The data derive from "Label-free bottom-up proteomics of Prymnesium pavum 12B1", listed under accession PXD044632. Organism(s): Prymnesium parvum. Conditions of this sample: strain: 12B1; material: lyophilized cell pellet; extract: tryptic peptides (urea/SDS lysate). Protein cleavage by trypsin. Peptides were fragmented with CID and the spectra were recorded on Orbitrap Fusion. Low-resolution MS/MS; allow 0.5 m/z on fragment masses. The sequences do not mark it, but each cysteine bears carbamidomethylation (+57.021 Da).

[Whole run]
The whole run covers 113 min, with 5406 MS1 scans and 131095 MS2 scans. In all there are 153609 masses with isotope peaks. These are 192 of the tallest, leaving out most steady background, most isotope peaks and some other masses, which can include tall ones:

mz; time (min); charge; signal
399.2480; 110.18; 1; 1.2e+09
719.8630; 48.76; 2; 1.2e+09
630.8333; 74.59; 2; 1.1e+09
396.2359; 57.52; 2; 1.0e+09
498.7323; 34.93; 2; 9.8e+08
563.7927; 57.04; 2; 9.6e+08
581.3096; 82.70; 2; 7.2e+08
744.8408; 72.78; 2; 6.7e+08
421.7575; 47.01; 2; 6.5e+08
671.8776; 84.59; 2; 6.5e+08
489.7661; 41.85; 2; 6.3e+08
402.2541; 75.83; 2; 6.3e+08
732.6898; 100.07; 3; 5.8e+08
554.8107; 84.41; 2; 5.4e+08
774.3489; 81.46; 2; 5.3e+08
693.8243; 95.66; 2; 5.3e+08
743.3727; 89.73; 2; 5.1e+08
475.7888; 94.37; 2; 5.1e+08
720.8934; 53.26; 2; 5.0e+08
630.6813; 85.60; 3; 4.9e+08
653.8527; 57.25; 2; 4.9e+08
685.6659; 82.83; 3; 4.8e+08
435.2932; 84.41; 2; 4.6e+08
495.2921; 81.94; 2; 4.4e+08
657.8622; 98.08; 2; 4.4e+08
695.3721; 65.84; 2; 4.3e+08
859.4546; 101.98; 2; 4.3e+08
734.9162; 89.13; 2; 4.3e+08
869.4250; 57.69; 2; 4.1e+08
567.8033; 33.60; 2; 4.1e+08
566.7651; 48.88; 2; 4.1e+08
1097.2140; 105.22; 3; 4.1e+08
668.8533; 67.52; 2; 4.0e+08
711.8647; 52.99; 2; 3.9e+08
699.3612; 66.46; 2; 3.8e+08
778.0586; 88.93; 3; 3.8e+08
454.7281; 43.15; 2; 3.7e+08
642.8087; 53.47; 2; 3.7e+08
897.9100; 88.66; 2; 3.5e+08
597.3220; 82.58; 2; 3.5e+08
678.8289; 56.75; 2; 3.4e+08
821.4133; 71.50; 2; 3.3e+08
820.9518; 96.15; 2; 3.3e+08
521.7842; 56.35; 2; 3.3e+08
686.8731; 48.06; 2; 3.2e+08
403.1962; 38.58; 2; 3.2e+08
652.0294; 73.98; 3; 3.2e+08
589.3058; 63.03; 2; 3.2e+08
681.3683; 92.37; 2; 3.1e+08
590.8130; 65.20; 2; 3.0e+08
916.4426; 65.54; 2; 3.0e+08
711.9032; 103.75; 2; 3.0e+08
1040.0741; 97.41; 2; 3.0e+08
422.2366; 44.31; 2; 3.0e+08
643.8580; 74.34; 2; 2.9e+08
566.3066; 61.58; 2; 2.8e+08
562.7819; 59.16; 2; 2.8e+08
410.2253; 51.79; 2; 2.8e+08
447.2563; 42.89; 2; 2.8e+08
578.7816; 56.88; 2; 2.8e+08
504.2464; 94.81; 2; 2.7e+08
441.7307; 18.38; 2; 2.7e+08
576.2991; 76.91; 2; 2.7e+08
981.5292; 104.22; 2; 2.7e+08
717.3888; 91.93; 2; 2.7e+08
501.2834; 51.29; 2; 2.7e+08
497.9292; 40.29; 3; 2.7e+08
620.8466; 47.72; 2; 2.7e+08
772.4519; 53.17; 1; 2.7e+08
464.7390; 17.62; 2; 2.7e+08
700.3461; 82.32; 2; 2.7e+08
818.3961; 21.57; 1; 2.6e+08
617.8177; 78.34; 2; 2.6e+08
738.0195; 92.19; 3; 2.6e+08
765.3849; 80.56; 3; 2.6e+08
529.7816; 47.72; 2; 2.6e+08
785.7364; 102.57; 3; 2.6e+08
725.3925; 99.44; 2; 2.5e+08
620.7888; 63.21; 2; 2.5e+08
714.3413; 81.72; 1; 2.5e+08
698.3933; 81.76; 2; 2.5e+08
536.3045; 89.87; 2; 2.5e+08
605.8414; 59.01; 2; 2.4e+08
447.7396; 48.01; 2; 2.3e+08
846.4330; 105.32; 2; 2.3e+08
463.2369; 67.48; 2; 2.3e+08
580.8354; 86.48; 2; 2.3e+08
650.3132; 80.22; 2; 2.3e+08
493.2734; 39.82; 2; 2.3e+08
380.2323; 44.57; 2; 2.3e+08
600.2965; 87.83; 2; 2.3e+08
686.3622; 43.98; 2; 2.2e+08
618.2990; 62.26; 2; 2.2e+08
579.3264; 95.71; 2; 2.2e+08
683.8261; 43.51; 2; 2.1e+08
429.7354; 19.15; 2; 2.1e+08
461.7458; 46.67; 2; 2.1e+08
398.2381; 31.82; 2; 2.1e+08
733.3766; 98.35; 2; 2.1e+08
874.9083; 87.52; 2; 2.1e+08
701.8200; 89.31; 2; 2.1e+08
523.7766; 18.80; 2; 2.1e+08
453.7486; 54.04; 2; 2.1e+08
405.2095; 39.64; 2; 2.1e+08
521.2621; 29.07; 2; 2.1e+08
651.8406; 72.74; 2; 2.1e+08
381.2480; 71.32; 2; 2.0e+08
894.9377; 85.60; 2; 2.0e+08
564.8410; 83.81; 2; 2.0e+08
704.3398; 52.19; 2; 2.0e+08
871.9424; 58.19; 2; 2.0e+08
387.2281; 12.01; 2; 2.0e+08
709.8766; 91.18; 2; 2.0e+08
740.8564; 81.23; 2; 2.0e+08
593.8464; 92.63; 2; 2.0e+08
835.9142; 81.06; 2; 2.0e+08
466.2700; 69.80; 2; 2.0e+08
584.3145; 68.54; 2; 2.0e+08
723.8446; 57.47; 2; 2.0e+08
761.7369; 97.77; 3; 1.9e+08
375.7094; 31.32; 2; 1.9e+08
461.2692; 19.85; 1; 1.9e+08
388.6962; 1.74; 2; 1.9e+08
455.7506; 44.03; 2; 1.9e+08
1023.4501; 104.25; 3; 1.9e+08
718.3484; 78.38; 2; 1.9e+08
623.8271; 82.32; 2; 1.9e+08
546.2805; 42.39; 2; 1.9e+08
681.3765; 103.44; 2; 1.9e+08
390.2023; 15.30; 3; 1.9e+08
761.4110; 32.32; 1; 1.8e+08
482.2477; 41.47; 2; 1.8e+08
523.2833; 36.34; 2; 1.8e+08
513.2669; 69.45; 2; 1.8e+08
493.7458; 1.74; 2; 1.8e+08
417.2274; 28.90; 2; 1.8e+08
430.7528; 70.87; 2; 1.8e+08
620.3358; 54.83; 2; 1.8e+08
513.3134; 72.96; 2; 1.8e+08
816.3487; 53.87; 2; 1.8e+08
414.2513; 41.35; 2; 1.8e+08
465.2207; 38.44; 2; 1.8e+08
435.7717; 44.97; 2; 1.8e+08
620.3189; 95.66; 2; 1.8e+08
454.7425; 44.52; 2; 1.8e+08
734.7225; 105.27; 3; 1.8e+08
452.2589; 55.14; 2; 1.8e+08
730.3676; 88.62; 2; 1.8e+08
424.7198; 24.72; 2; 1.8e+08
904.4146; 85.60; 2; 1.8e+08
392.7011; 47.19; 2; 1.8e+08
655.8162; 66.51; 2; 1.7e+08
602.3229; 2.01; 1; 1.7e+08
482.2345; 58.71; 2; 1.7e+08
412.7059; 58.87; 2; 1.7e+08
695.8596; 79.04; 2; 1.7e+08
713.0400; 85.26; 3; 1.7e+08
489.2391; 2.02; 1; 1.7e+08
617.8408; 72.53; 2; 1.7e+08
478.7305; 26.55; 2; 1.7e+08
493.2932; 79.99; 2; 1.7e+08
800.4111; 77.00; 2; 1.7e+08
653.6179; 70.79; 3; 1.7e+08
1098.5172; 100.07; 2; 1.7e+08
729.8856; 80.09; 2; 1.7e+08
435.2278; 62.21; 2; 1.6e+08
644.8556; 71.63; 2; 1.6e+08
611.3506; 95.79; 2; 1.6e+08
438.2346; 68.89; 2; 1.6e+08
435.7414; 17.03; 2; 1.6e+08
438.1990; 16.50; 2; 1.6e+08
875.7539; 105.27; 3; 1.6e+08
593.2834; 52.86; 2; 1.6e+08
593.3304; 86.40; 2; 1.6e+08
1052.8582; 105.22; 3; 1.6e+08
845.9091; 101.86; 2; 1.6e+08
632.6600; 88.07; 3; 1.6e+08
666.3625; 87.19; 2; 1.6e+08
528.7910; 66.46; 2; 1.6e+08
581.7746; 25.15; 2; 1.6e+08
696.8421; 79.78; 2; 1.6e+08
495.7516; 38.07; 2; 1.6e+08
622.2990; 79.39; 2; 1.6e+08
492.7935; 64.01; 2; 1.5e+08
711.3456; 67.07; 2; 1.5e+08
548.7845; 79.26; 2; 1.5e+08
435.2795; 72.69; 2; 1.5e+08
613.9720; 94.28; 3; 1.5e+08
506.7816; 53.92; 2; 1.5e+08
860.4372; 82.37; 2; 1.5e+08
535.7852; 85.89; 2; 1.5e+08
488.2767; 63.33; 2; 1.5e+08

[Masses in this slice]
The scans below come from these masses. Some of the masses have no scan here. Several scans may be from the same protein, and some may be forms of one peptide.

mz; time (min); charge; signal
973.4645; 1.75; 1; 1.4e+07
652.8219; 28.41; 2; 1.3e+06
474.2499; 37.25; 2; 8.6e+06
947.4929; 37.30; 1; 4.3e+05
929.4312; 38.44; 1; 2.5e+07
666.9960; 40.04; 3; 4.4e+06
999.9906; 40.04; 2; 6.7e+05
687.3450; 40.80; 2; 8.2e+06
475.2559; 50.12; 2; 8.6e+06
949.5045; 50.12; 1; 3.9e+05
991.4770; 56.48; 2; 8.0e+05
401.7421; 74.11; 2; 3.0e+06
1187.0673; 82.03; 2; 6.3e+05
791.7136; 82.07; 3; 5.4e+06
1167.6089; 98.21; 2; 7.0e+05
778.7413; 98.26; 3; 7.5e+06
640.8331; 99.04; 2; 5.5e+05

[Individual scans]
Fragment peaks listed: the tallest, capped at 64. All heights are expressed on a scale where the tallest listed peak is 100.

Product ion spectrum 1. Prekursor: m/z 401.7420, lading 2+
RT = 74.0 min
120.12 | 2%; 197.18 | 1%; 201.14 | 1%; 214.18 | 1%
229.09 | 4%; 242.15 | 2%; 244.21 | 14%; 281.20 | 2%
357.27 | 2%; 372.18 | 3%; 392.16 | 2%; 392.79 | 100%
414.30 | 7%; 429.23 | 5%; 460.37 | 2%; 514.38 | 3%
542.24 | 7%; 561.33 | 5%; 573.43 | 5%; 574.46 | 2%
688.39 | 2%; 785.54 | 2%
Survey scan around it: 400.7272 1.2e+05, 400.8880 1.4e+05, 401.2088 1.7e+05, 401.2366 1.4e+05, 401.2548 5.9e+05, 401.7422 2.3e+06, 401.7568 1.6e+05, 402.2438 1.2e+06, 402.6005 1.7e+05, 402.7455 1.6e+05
Peptide candidates:
#1 QLFGLPK [very strong]
Peaks accounted for: 392.79 precursor-H2O++ | 244.21 y2 | 542.24 b5-NH3 | 414.30 y4 | 561.33 y5 | 429.23 b4-NH3 | 372.18 b3-NH3 | 281.20 y5++ | 357.27 y3 | 120.12 imm. F | 242.15 b2 | 214.18 a2

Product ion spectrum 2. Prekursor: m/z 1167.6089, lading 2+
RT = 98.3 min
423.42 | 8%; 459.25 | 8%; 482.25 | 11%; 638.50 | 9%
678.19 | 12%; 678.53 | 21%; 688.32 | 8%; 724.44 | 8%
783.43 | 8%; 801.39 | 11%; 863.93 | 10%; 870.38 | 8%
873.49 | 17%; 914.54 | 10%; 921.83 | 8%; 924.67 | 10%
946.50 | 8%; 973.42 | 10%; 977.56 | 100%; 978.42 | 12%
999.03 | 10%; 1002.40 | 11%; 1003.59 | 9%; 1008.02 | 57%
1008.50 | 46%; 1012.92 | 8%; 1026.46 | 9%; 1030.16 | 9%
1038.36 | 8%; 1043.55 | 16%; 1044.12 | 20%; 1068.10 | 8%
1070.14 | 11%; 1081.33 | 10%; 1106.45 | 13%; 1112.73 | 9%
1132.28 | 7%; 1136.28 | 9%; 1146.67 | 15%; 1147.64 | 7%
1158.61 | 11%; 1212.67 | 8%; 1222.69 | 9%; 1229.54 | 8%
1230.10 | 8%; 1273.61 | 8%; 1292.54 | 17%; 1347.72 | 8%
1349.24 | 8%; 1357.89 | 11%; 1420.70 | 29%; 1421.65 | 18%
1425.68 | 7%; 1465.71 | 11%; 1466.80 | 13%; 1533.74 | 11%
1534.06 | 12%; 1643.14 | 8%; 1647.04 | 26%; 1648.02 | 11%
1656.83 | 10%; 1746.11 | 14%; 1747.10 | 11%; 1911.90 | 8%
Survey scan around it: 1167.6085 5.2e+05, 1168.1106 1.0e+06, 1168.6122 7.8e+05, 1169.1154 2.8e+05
Peptide candidates:
#1 TFAPGDVLIEEGKPSDAALYIK [very strong]
Peaks accounted for: 977.56 y9 | 1008.02 y19++ | 1420.70 y13 | 1647.04 y15 | 678.53 y6 | 1421.65 y13 M+1 | 873.49 y16++ | 1043.55 b10 | 1746.11 y16 | 1534.06 y14 | 978.42 y9 M+1 | 1648.02 y15 M+1 | 1158.61 precursor-H2O++ | 801.39 b8 | 1747.10 y16 M+1 | 1357.89 b13 | 914.54 b9 | 1656.83 b16 | 1038.36 b20++ | 1229.54 b12 | 688.32 b7 | 1273.61 y12-H2O | 1911.90 b19 | 783.43 b8-H2O | 423.42 y3

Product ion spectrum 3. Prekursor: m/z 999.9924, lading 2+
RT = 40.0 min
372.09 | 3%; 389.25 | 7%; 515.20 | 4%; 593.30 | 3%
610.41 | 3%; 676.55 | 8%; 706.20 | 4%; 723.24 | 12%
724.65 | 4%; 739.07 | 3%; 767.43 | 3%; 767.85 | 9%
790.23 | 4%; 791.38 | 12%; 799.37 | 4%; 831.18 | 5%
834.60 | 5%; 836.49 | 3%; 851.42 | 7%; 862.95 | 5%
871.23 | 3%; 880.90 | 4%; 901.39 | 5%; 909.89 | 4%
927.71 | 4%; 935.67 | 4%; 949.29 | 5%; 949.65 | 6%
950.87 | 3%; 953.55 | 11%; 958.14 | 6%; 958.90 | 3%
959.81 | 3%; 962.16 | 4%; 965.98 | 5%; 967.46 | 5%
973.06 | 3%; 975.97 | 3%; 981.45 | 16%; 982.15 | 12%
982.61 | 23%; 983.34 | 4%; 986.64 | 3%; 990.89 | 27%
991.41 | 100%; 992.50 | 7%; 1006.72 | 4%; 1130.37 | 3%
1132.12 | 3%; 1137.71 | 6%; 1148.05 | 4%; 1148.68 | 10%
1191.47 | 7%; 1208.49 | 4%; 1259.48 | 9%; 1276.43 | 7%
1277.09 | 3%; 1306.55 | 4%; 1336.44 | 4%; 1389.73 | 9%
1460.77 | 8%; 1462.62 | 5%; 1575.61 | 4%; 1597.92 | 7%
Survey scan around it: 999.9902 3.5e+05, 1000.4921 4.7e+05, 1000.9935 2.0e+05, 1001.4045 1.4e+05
Peptide candidates:
#1 QTTAHALQQASADSTVNAGK [very strong]
Peaks accounted for: 991.41 precursor-H2O++ | 791.38 y8 | 723.24 b7 | 1148.68 y12 | 1259.48 y13-NH3 | 1389.73 y14 | 676.55 y7 | 1460.77 y15 | 389.25 y4 | 851.42 b8 | 1191.47 b12-NH3 | 1597.92 y16 | 1137.71 b11 | 949.65 y10 | 834.60 b8-NH3 | 1208.49 b12 | 1306.55 b13-NH3 | 610.41 b6 | 593.30 b6-NH3

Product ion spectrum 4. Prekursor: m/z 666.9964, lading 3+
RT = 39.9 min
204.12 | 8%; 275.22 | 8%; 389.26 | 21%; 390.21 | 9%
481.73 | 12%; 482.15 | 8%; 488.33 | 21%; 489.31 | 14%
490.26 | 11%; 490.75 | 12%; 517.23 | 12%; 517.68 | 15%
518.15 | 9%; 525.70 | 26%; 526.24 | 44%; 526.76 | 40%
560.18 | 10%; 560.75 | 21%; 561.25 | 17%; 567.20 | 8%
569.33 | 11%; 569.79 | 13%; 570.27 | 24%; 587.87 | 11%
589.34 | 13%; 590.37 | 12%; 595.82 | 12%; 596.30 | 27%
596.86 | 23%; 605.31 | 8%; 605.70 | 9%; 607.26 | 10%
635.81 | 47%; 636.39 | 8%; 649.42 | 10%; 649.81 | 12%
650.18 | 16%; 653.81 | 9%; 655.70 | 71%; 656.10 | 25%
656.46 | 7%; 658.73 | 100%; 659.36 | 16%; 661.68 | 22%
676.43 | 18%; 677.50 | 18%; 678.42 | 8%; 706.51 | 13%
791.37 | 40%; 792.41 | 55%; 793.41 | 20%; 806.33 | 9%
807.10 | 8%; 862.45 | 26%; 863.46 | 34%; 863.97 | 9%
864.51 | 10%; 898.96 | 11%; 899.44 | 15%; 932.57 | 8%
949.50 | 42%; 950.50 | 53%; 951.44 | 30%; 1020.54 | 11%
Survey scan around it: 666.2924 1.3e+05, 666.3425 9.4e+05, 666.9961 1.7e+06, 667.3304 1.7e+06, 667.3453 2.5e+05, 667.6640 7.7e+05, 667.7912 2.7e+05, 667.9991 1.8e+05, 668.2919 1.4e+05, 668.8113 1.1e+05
Same neutral mass as scan 3, in a different charge state and at about the same time. Shared peaks include that scan's y4, y7, y8 and y10.
Peptide candidates:
#1 QTTAHALQQASADSTVNAGK [very strong]
Peaks accounted for: 526.24 b10++ | 949.50 y10 | 791.37 y8 | 862.45 y9 | 488.33 y5 | 389.26 y4 | 676.43 y7 | 659.36 y7-NH3 | 569.79 b11++ | 589.34 y6 | 595.82 b12-H2O++ | 1020.54 y11 | 275.22 y3 | 204.12 y2 | 932.57 y10-NH3

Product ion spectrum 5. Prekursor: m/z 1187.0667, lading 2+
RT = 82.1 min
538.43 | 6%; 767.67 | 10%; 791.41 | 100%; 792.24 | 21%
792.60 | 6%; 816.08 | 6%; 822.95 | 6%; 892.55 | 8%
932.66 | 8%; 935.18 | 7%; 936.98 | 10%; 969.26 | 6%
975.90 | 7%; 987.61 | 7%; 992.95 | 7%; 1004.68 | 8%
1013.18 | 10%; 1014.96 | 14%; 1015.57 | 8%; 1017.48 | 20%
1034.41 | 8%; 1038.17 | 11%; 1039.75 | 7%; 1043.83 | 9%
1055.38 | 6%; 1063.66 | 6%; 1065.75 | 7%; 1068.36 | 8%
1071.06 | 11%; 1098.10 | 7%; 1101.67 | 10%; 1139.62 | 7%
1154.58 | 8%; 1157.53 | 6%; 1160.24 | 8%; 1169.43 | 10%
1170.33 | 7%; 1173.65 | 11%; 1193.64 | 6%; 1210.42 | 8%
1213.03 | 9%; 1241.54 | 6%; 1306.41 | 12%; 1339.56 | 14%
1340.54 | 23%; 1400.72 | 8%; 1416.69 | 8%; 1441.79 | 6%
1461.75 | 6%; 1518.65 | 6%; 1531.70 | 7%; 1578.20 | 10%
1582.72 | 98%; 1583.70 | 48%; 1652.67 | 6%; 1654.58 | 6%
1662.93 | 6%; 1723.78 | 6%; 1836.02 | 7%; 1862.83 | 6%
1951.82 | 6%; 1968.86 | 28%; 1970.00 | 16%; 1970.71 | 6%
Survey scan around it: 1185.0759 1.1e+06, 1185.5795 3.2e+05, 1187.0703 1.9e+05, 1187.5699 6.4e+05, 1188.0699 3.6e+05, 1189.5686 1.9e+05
Peptide candidates:
#1 LYKPSGWTQYDQDPGVYEVK [strong]
Peaks accounted for: 791.41 y7 | 1582.72 b13 | 1583.70 b13 M+1 | 1968.86 y17 | 792.24 y7 M+1 | 1017.48 y9-NH3 | 1970.00 y17 M+1 | 1339.56 b11 | 1034.41 y9 | 1836.02 b16 | 538.43 y4 | 1951.82 y17-NH3

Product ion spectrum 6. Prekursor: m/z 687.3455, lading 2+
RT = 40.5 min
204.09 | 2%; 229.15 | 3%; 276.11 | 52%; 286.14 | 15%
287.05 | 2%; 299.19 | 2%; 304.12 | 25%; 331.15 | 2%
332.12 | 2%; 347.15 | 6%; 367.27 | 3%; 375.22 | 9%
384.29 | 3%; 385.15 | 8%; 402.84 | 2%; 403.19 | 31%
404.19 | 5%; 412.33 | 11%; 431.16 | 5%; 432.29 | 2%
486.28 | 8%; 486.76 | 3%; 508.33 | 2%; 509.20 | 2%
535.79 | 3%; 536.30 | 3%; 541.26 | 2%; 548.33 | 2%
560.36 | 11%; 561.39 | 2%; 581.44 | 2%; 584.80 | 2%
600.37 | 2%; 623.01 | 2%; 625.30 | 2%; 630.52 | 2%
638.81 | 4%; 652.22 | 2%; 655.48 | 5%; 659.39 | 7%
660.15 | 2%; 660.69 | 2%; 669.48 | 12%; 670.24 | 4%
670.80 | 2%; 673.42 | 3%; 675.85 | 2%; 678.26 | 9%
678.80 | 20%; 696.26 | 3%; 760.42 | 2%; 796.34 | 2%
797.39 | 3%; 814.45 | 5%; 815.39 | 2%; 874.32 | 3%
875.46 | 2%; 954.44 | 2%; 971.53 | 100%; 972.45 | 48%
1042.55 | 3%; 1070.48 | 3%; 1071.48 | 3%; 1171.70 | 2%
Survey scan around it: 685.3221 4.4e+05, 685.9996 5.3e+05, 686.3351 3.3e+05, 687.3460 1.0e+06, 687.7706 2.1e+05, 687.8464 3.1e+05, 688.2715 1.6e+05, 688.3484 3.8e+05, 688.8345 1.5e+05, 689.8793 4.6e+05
Peptide candidates:
#1 SSEVPNTVEVQGK [very strong]
Peaks accounted for: 971.53 y9 | 276.11 a3 | 972.45 y9 M+1 | 403.19 b4 | 304.12 b3 | 286.14 b3-H2O | 560.36 y5 | 678.26 precursor-H2O++ | 375.22 a4 | 486.28 y9++ | 385.15 b4-H2O | 659.39 y6 | 814.45 b8 | 431.16 y4 | 404.19 b4 M+1 | 1042.55 b10 | 535.79 y10++ | 797.39 b8-NH3 | 332.12 y3 | 561.39 y5 M+1 | 600.37 y11++ | 954.44 y9-NH3 | 815.39 b8 M+1

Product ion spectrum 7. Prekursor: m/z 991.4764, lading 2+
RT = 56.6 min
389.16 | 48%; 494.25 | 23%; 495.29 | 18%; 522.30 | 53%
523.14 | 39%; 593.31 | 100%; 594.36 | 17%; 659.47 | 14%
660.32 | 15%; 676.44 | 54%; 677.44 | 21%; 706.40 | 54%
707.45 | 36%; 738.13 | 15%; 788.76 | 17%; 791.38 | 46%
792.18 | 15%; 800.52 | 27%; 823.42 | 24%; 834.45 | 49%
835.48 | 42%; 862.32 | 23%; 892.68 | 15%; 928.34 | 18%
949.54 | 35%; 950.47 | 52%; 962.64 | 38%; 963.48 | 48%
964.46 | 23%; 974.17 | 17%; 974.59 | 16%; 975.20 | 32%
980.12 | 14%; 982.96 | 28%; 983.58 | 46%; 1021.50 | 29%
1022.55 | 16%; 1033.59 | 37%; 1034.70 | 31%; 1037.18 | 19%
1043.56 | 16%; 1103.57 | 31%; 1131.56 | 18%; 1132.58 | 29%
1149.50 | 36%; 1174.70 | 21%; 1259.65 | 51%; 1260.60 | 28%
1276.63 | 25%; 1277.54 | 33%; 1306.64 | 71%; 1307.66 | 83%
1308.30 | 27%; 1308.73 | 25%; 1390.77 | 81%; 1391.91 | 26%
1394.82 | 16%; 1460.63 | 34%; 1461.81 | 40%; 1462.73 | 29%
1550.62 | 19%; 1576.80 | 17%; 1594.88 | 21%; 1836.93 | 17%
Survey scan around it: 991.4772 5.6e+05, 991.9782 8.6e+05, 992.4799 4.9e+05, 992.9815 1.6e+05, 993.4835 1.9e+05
Relative to scan 4, this peptide measures about 17.03 Da lighter. The peaks in common include that scan's y4, y7, y8 and y10.
Peptide candidates:
#1 (-17.03)-QTTAHALQQASADSTVNAGK [very strong]
Peaks accounted for: 593.31 b6 | 1306.64 b13 | 706.40 b7 | 676.44 y7 | 522.30 b5 | 834.45 b8 | 389.16 y4 | 791.38 y8 | 962.64 b9 | 1033.59 b10 | 949.54 y10 | 1460.63 y15 | 1103.57 b11-NH3 | 1276.63 y13 | 494.25 a5 | 677.44 y7 M+1 | 1131.56 y12-NH3 | 1576.80 b16-NH3 | 594.36 b6 M+1 | 792.18 y8 M+1 | 659.47 y7-NH3

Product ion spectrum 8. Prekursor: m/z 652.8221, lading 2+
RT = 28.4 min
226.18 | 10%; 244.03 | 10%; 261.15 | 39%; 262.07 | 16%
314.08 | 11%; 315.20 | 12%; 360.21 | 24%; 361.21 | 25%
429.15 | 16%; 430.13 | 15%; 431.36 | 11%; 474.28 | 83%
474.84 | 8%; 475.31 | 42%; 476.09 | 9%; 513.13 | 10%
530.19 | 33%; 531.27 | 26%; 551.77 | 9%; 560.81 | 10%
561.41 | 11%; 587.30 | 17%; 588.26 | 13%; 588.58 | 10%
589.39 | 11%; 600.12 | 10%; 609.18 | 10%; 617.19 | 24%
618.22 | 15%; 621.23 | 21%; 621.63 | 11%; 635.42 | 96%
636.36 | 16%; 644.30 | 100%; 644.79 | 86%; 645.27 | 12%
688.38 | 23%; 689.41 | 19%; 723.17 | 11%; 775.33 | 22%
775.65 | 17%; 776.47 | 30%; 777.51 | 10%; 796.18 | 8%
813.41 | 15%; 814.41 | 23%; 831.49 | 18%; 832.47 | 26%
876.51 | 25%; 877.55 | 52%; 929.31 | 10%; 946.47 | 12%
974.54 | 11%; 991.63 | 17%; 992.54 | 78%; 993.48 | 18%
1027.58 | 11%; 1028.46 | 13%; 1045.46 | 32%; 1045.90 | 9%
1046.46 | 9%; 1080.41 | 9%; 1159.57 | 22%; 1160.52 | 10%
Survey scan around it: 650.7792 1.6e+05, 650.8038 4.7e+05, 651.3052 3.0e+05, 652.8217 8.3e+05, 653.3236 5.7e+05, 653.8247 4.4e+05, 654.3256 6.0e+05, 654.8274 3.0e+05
Peptide candidates:
#1 GGAQDTSTLNVNK [very strong]
Peaks accounted for: 644.79 precursor-NH3++ | 474.28 y4 | 261.15 y2 | 530.19 b6 | 876.51 y8 | 617.19 b7 | 360.21 y3 | 814.41 b9-NH3 | 688.38 y6 | 775.33 y7 | 831.49 b9 | 991.63 y9 | 587.30 y5 | 429.15 b5 | 813.41 b9-H2O | 314.08 b4 | 600.12 b7-NH3 | 513.13 b6-NH3

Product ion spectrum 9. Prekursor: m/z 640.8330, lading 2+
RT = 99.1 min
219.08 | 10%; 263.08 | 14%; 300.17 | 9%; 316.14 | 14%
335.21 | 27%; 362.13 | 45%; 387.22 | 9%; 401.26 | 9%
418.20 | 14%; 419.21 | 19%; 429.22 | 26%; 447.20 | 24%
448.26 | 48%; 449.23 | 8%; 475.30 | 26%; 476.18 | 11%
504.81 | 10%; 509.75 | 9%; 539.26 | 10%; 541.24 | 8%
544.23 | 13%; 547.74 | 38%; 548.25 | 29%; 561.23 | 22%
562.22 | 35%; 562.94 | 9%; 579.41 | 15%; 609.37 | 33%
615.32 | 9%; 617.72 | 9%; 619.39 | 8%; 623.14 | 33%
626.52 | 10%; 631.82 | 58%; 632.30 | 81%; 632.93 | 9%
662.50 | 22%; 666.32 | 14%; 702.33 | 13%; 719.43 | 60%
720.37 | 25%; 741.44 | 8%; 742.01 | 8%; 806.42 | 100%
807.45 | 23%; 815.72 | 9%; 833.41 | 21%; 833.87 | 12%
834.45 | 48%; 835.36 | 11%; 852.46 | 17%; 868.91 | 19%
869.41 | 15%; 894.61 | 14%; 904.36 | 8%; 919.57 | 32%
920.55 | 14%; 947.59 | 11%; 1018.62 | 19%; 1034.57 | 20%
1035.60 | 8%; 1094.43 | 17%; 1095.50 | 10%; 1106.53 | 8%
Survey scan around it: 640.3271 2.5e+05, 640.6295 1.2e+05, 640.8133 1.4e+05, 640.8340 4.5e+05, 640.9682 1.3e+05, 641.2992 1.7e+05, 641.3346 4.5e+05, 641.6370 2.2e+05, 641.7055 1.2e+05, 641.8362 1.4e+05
Peptide candidates:
#1 FDVLSGTILCR [very strong]
Peaks accounted for: 806.42 y7 | 719.43 y6 | 631.82 precursor-H2O++ | 448.26 y3 | 362.13 b3 | 562.22 b5 | 919.57 y8 | 335.21 y2 | 475.30 b4 | 447.20 a4 | 807.45 y7 M+1 | 662.50 y5 | 561.23 y4 | 833.41 b8 | 1018.62 y9 | 263.08 b2 | 920.55 y8 M+1 | 544.23 b5-H2O or y4-NH3 | 702.33 b7-H2O | 476.18 b4 M+1 | 1106.53 b10 | 449.23 y3 M+1 | 619.39 b6

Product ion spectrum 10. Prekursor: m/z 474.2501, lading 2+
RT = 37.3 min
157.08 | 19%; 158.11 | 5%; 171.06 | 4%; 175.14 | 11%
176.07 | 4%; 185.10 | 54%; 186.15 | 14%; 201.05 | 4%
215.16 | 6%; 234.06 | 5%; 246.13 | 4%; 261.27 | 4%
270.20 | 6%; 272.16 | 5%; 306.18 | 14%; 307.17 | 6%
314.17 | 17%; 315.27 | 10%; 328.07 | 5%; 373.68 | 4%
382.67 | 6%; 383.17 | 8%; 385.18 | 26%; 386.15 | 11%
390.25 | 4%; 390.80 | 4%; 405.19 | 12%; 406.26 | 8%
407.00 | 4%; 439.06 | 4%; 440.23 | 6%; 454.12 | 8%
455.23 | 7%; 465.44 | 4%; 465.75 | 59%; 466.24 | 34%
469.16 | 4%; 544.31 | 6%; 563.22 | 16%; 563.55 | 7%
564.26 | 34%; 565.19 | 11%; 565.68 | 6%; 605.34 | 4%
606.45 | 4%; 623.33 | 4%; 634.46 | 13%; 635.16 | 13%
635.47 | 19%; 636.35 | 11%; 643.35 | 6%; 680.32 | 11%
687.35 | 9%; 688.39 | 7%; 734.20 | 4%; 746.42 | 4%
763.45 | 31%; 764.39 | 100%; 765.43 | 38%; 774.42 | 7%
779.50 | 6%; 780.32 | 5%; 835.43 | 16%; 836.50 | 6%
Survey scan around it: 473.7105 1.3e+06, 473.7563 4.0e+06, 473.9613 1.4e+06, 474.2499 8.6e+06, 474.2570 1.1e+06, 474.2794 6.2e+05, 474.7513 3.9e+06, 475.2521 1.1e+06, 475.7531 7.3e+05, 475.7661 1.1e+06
Peptide candidates:
#1 IAEASAVMR [very strong]
Peaks accounted for: 185.10 b2 | 466.24 precursor-NH3++ | 763.45 y7 | 385.18 b4 | 157.08 y1-H2O or a2 | 314.17 b3 | 563.22 y5 | 306.18 y2 | 634.46 y6 | 405.19 y3 | 175.14 y1 | 746.42 y7-NH3

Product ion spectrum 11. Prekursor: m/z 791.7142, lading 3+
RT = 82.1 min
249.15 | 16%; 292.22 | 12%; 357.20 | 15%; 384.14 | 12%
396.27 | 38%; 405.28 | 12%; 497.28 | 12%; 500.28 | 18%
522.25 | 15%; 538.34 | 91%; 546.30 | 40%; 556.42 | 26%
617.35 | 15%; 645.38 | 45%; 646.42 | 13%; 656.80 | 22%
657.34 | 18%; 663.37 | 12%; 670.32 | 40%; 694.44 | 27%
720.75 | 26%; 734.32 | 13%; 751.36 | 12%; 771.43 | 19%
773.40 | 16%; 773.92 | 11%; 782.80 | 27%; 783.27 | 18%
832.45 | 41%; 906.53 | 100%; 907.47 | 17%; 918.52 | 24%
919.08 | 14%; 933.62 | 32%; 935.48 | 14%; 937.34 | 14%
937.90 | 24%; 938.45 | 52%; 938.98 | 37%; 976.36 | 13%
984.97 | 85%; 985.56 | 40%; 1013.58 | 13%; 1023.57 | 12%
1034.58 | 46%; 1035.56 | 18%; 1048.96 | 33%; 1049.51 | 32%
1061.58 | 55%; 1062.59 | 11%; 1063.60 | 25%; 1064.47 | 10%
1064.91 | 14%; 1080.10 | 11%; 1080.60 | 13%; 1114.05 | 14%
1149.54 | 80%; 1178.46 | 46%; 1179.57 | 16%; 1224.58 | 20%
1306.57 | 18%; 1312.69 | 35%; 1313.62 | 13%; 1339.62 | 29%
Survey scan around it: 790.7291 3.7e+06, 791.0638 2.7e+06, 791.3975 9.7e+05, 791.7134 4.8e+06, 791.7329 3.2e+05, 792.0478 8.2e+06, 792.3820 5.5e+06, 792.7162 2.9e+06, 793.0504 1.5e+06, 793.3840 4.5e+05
Same neutral mass as scan 5, in a different charge state and at about the same time. Shared peaks include scan 5's b11, y4 and y9.
Peptide candidates:
#1 LYKPSGWTQYDQDPGVYEVK [very strong]
Peaks accounted for: 906.53 y8 | 538.34 y4 | 984.97 y17++ | 1149.54 y10 | 1061.58 b9 | 1034.58 y9 | 832.45 b7 | 670.32 b11++ | 396.27 y7++ | 1312.69 y11 | 1048.96 y18++ | 933.62 b8 | 1339.62 b11 | 694.44 y6 | 720.75 y12++ | 918.52 b16++ | 656.80 y11++ | 1224.58 b10 | 771.43 y13++ | 1035.56 y9 M+1 | 907.47 y8 M+1 | 249.15 a2 | 1114.05 b19++ | 1064.91 b18++ | 734.32 b12++ | 1313.62 y11 M+1 | 405.28 b3 | 1062.59 b9 M+1

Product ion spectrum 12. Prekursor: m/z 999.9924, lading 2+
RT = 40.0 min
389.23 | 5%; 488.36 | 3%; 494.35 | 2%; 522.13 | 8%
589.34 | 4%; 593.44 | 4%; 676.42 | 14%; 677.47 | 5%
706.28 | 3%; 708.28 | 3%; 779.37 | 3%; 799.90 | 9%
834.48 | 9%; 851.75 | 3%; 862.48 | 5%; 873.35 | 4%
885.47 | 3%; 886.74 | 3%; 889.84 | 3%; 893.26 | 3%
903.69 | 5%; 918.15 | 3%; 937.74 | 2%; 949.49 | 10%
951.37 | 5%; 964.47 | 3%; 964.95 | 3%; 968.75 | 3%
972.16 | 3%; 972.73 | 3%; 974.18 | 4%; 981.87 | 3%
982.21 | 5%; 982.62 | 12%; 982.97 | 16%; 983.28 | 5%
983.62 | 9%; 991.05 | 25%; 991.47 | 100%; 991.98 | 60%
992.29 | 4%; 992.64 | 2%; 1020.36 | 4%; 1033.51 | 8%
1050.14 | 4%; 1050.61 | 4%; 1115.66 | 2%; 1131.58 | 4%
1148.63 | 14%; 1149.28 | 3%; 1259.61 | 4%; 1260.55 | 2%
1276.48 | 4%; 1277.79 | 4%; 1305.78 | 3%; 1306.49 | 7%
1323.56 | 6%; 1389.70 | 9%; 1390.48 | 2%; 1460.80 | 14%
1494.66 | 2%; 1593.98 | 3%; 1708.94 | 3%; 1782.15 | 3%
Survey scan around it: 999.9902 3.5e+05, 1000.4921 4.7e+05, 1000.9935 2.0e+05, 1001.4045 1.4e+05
The same precursor as scan 3 and at about the same time. Recurring here: that scan's y4, y7, y10, y12, y14 and y15.
Peptide candidates:
#1 QTTAHALQQASADSTVNAGK [very strong]
Peaks accounted for: 991.47 precursor-H2O++ | 991.98 precursor-NH3++ | 676.42 y7 | 1148.63 y12 | 1460.80 y15 | 949.49 y10 | 834.48 b8-NH3 | 1389.70 y14 | 522.13 b5-NH3 | 1033.51 b10-NH3 | 1323.56 b13 | 677.47 y7 M+1 | 862.48 y9 | 389.23 y4 | 1131.58 y12-NH3 | 1259.61 y13-NH3 | 589.34 y6 | 593.44 b6-NH3 | 1050.61 b10 | 885.47 y18++ | 488.36 y5 | 1305.78 b13-H2O | 1494.66 b15-NH3 | 1260.55 y13-NH3 M+1

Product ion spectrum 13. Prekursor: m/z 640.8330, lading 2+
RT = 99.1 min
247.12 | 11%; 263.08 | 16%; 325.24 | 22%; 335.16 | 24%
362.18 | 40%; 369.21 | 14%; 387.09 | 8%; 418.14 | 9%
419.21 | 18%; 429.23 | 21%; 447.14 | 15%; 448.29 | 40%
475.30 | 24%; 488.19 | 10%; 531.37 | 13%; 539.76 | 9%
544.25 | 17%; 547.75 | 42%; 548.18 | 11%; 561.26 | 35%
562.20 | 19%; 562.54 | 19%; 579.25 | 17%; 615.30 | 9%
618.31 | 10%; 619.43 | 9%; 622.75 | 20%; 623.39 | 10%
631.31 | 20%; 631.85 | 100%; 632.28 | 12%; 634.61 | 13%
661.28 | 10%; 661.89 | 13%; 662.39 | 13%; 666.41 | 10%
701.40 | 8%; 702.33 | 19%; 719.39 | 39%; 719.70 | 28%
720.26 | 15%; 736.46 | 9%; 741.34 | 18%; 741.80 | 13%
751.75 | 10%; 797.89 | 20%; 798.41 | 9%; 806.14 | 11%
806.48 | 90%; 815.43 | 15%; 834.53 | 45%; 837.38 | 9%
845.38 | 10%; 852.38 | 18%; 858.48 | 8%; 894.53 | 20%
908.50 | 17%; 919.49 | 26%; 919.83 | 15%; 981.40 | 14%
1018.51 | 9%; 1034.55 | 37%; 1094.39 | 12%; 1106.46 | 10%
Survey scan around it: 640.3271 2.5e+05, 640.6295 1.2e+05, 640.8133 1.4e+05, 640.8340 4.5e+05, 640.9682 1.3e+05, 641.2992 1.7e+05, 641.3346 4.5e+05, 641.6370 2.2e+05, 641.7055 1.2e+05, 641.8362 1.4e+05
Same precursor as scan 9 and at about the same time. The peaks in common include that scan's y2, y3, y4, y5, y6, y7, y8 and y9.
Peptide candidates:
#1 FDVLSGTILCR [very strong]
Peaks accounted for: 631.85 precursor-H2O++ | 806.48 y7 | 448.29 y3 | 362.18 b3 | 719.39 y6 | 561.26 y4 | 919.49 y8 | 475.30 b4 | 335.16 y2 | 702.33 b7-H2O or y6-NH3 | 544.25 b5-H2O | 263.08 b2 | 815.43 b8-H2O | 662.39 y5 | 1018.51 y9 | 701.40 y6-H2O

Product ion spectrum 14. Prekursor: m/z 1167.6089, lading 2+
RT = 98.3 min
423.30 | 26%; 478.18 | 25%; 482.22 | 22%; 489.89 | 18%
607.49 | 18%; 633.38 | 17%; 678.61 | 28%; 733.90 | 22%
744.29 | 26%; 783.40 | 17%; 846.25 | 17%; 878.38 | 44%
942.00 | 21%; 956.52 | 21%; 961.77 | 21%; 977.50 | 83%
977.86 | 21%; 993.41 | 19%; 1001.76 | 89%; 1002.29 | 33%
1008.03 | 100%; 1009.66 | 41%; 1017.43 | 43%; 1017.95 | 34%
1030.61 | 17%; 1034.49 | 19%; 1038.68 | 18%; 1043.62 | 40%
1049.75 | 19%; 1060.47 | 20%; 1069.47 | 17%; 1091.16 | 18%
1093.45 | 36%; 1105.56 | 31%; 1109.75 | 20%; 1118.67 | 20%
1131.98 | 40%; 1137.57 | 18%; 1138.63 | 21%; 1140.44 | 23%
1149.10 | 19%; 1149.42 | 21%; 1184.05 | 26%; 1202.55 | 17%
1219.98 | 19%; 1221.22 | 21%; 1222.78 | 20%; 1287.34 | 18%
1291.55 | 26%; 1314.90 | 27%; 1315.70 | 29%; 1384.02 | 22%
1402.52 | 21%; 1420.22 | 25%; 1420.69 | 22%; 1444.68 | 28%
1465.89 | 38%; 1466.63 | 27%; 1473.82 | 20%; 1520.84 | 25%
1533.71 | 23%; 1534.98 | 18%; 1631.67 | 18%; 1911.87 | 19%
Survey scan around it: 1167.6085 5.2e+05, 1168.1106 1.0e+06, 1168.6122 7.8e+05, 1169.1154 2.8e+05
Same precursor as scan 2 and at about the same time. The peaks in common include that scan's b10, b19, y3, y6, y9, y13, y14 and y19++.
Peptide candidates:
#1 TFAPGDVLIEEGKPSDAALYIK [strong]
Peaks accounted for: 1008.03 y19++ | 977.50 y9 | 1043.62 b10 | 1105.56 y10 | 678.61 y6 | 423.30 y3 | 1291.55 y12 | 1533.71 y14 | 1420.69 y13 | 956.52 b19++ | 1911.87 b19 | 607.49 y5 | 783.40 b8-H2O

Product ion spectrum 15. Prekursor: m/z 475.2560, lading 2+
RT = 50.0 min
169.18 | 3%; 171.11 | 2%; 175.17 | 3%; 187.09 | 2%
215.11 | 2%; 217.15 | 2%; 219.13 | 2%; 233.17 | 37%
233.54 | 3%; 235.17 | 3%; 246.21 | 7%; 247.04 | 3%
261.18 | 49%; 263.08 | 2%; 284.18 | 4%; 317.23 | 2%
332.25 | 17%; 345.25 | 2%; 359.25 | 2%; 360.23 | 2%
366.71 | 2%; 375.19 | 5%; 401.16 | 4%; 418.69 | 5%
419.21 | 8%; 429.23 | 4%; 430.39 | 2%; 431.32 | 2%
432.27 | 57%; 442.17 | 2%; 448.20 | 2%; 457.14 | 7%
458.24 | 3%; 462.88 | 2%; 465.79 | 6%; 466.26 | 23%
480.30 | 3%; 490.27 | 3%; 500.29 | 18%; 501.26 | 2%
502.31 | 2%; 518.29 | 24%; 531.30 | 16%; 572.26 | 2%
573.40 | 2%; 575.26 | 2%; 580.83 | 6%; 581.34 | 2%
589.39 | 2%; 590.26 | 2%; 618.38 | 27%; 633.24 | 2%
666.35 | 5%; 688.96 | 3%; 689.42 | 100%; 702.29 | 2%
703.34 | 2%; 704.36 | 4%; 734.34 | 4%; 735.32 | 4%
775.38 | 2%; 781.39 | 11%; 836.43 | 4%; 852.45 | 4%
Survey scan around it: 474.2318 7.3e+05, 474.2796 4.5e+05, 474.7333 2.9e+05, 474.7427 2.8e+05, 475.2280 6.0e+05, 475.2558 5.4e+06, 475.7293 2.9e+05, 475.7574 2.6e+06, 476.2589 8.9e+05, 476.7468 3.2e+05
Peptide candidates:
#1 LFASVGEAR [very strong]
Peaks accounted for: 689.42 y7 | 432.27 y4 | 261.18 b2 | 233.17 a2 | 618.38 y6 | 518.29 b5 | 466.26 precursor-H2O++ | 500.29 b5-H2O | 332.25 b3 | 531.30 y5 | 419.21 b4 | 246.21 y2 | 418.69 y8++ | 375.19 y3 | 704.36 b7 | 401.16 b4-H2O | 836.43 y8 | 175.17 y1 | 775.38 b8 | 575.26 b6 | 501.26 b5-H2O M+1

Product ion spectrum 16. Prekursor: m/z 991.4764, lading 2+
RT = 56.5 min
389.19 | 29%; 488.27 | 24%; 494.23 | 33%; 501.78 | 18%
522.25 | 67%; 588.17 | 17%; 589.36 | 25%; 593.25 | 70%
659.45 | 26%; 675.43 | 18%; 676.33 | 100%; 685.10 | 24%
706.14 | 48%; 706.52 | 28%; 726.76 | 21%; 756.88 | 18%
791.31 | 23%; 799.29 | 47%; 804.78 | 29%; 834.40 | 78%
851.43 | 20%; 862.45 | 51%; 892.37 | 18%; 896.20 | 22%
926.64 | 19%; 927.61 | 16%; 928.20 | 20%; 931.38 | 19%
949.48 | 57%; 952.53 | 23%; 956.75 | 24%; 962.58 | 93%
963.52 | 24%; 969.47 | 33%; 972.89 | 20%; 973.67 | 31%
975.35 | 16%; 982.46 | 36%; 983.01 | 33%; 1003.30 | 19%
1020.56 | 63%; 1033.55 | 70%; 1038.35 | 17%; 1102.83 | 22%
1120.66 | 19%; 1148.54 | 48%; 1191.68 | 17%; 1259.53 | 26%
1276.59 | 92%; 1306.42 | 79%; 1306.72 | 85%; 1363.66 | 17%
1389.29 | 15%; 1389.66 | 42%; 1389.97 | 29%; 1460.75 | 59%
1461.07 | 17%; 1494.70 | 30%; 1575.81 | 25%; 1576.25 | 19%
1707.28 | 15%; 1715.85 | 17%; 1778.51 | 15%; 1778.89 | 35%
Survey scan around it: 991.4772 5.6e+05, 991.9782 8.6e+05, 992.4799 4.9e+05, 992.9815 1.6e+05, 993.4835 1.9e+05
Same precursor as scan 7 and at about the same time. The peaks in common include that scan's b10, b13, y4, y7, y8, y10, y13 and y15.
Peptide candidates:
#1 (-17.03)-QTTAHALQQASADSTVNAGK [very strong]
Peaks accounted for: 676.33 y7 | 962.58 b9 | 1276.59 y13 | 1306.72 b13 | 834.40 b8 | 1033.55 b10 | 593.25 b6 | 522.25 b5 | 1020.56 y11 | 1460.75 y15 | 949.48 y10 | 862.45 y9 | 1148.54 y12 | 799.29 y16++ | 1389.66 y14 | 982.46 precursor-H2O++ | 1778.89 b18 | 494.23 a5 | 1494.70 b15 | 389.19 y4 | 706.52 b7 | 659.45 y7-NH3 | 1259.53 y13-NH3 | 589.36 y6 | 1575.81 b16-H2O | 963.52 b9 M+1 | 488.27 y5 | 791.31 y8 | 1120.66 b11 | 931.38 y10-H2O | 501.78 y11-H2O++ | 1191.68 b12

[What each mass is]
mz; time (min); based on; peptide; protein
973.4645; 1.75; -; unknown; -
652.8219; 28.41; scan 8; GGAQDTSTLNVNK; cGMP-dependent protein kinase (A0AB34ILH4)
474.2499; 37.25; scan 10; IAEASAVMR; cGMP-dependent protein kinase (A0AB34ILH4)
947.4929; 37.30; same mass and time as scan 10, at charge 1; IAEASAVMR; cGMP-dependent protein kinase (A0AB34ILH4)
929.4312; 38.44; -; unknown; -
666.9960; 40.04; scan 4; QTTAHALQQASADSTVNAGK; cGMP-dependent protein kinase (A0AB34ILH4)
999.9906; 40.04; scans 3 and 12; QTTAHALQQASADSTVNAGK; cGMP-dependent protein kinase (A0AB34ILH4)
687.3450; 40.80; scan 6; SSEVPNTVEVQGK; cGMP-dependent protein kinase (A0AB34ILH4)
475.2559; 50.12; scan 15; LFASVGEAR; cGMP-dependent protein kinase (A0AB34ILH4)
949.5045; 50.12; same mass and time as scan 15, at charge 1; LFASVGEAR; cGMP-dependent protein kinase (A0AB34ILH4)
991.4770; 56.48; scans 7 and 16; (-17.03)-QTTAHALQQASADSTVNAGK; cGMP-dependent protein kinase (A0AB34ILH4)
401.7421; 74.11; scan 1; QLFGLPK; cGMP-dependent protein kinase (A0AB34ILH4)
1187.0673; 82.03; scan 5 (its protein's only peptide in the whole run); LYKPSGWTQYDQDPGVYEVK; PsbP C-terminal domain-containing protein (A0AB34J6J1) (rests on one peptide)
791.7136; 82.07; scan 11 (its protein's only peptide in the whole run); LYKPSGWTQYDQDPGVYEVK; PsbP C-terminal domain-containing protein (A0AB34J6J1) (rests on one peptide)
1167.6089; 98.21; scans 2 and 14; TFAPGDVLIEEGKPSDAALYIK; cGMP-dependent protein kinase (A0AB34ILH4)
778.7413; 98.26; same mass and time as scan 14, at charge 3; TFAPGDVLIEEGKPSDAALYIK; cGMP-dependent protein kinase (A0AB34ILH4)
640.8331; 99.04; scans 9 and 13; FDVLSGTILCR; Uncharacterized protein (A0AB34JX68)

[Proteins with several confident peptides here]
- Scans 1, 2, 3, 4, 6, 7, 8, 10, 12, 14, 15 and 16: 7 peptides of cGMP-dependent protein kinase (AB1Y20_012674, A0AB34ILH4). These scans cover residues 116-146, 227-235, 251-263, 266-272, 334-346 and 371-390 of its 1065 residues.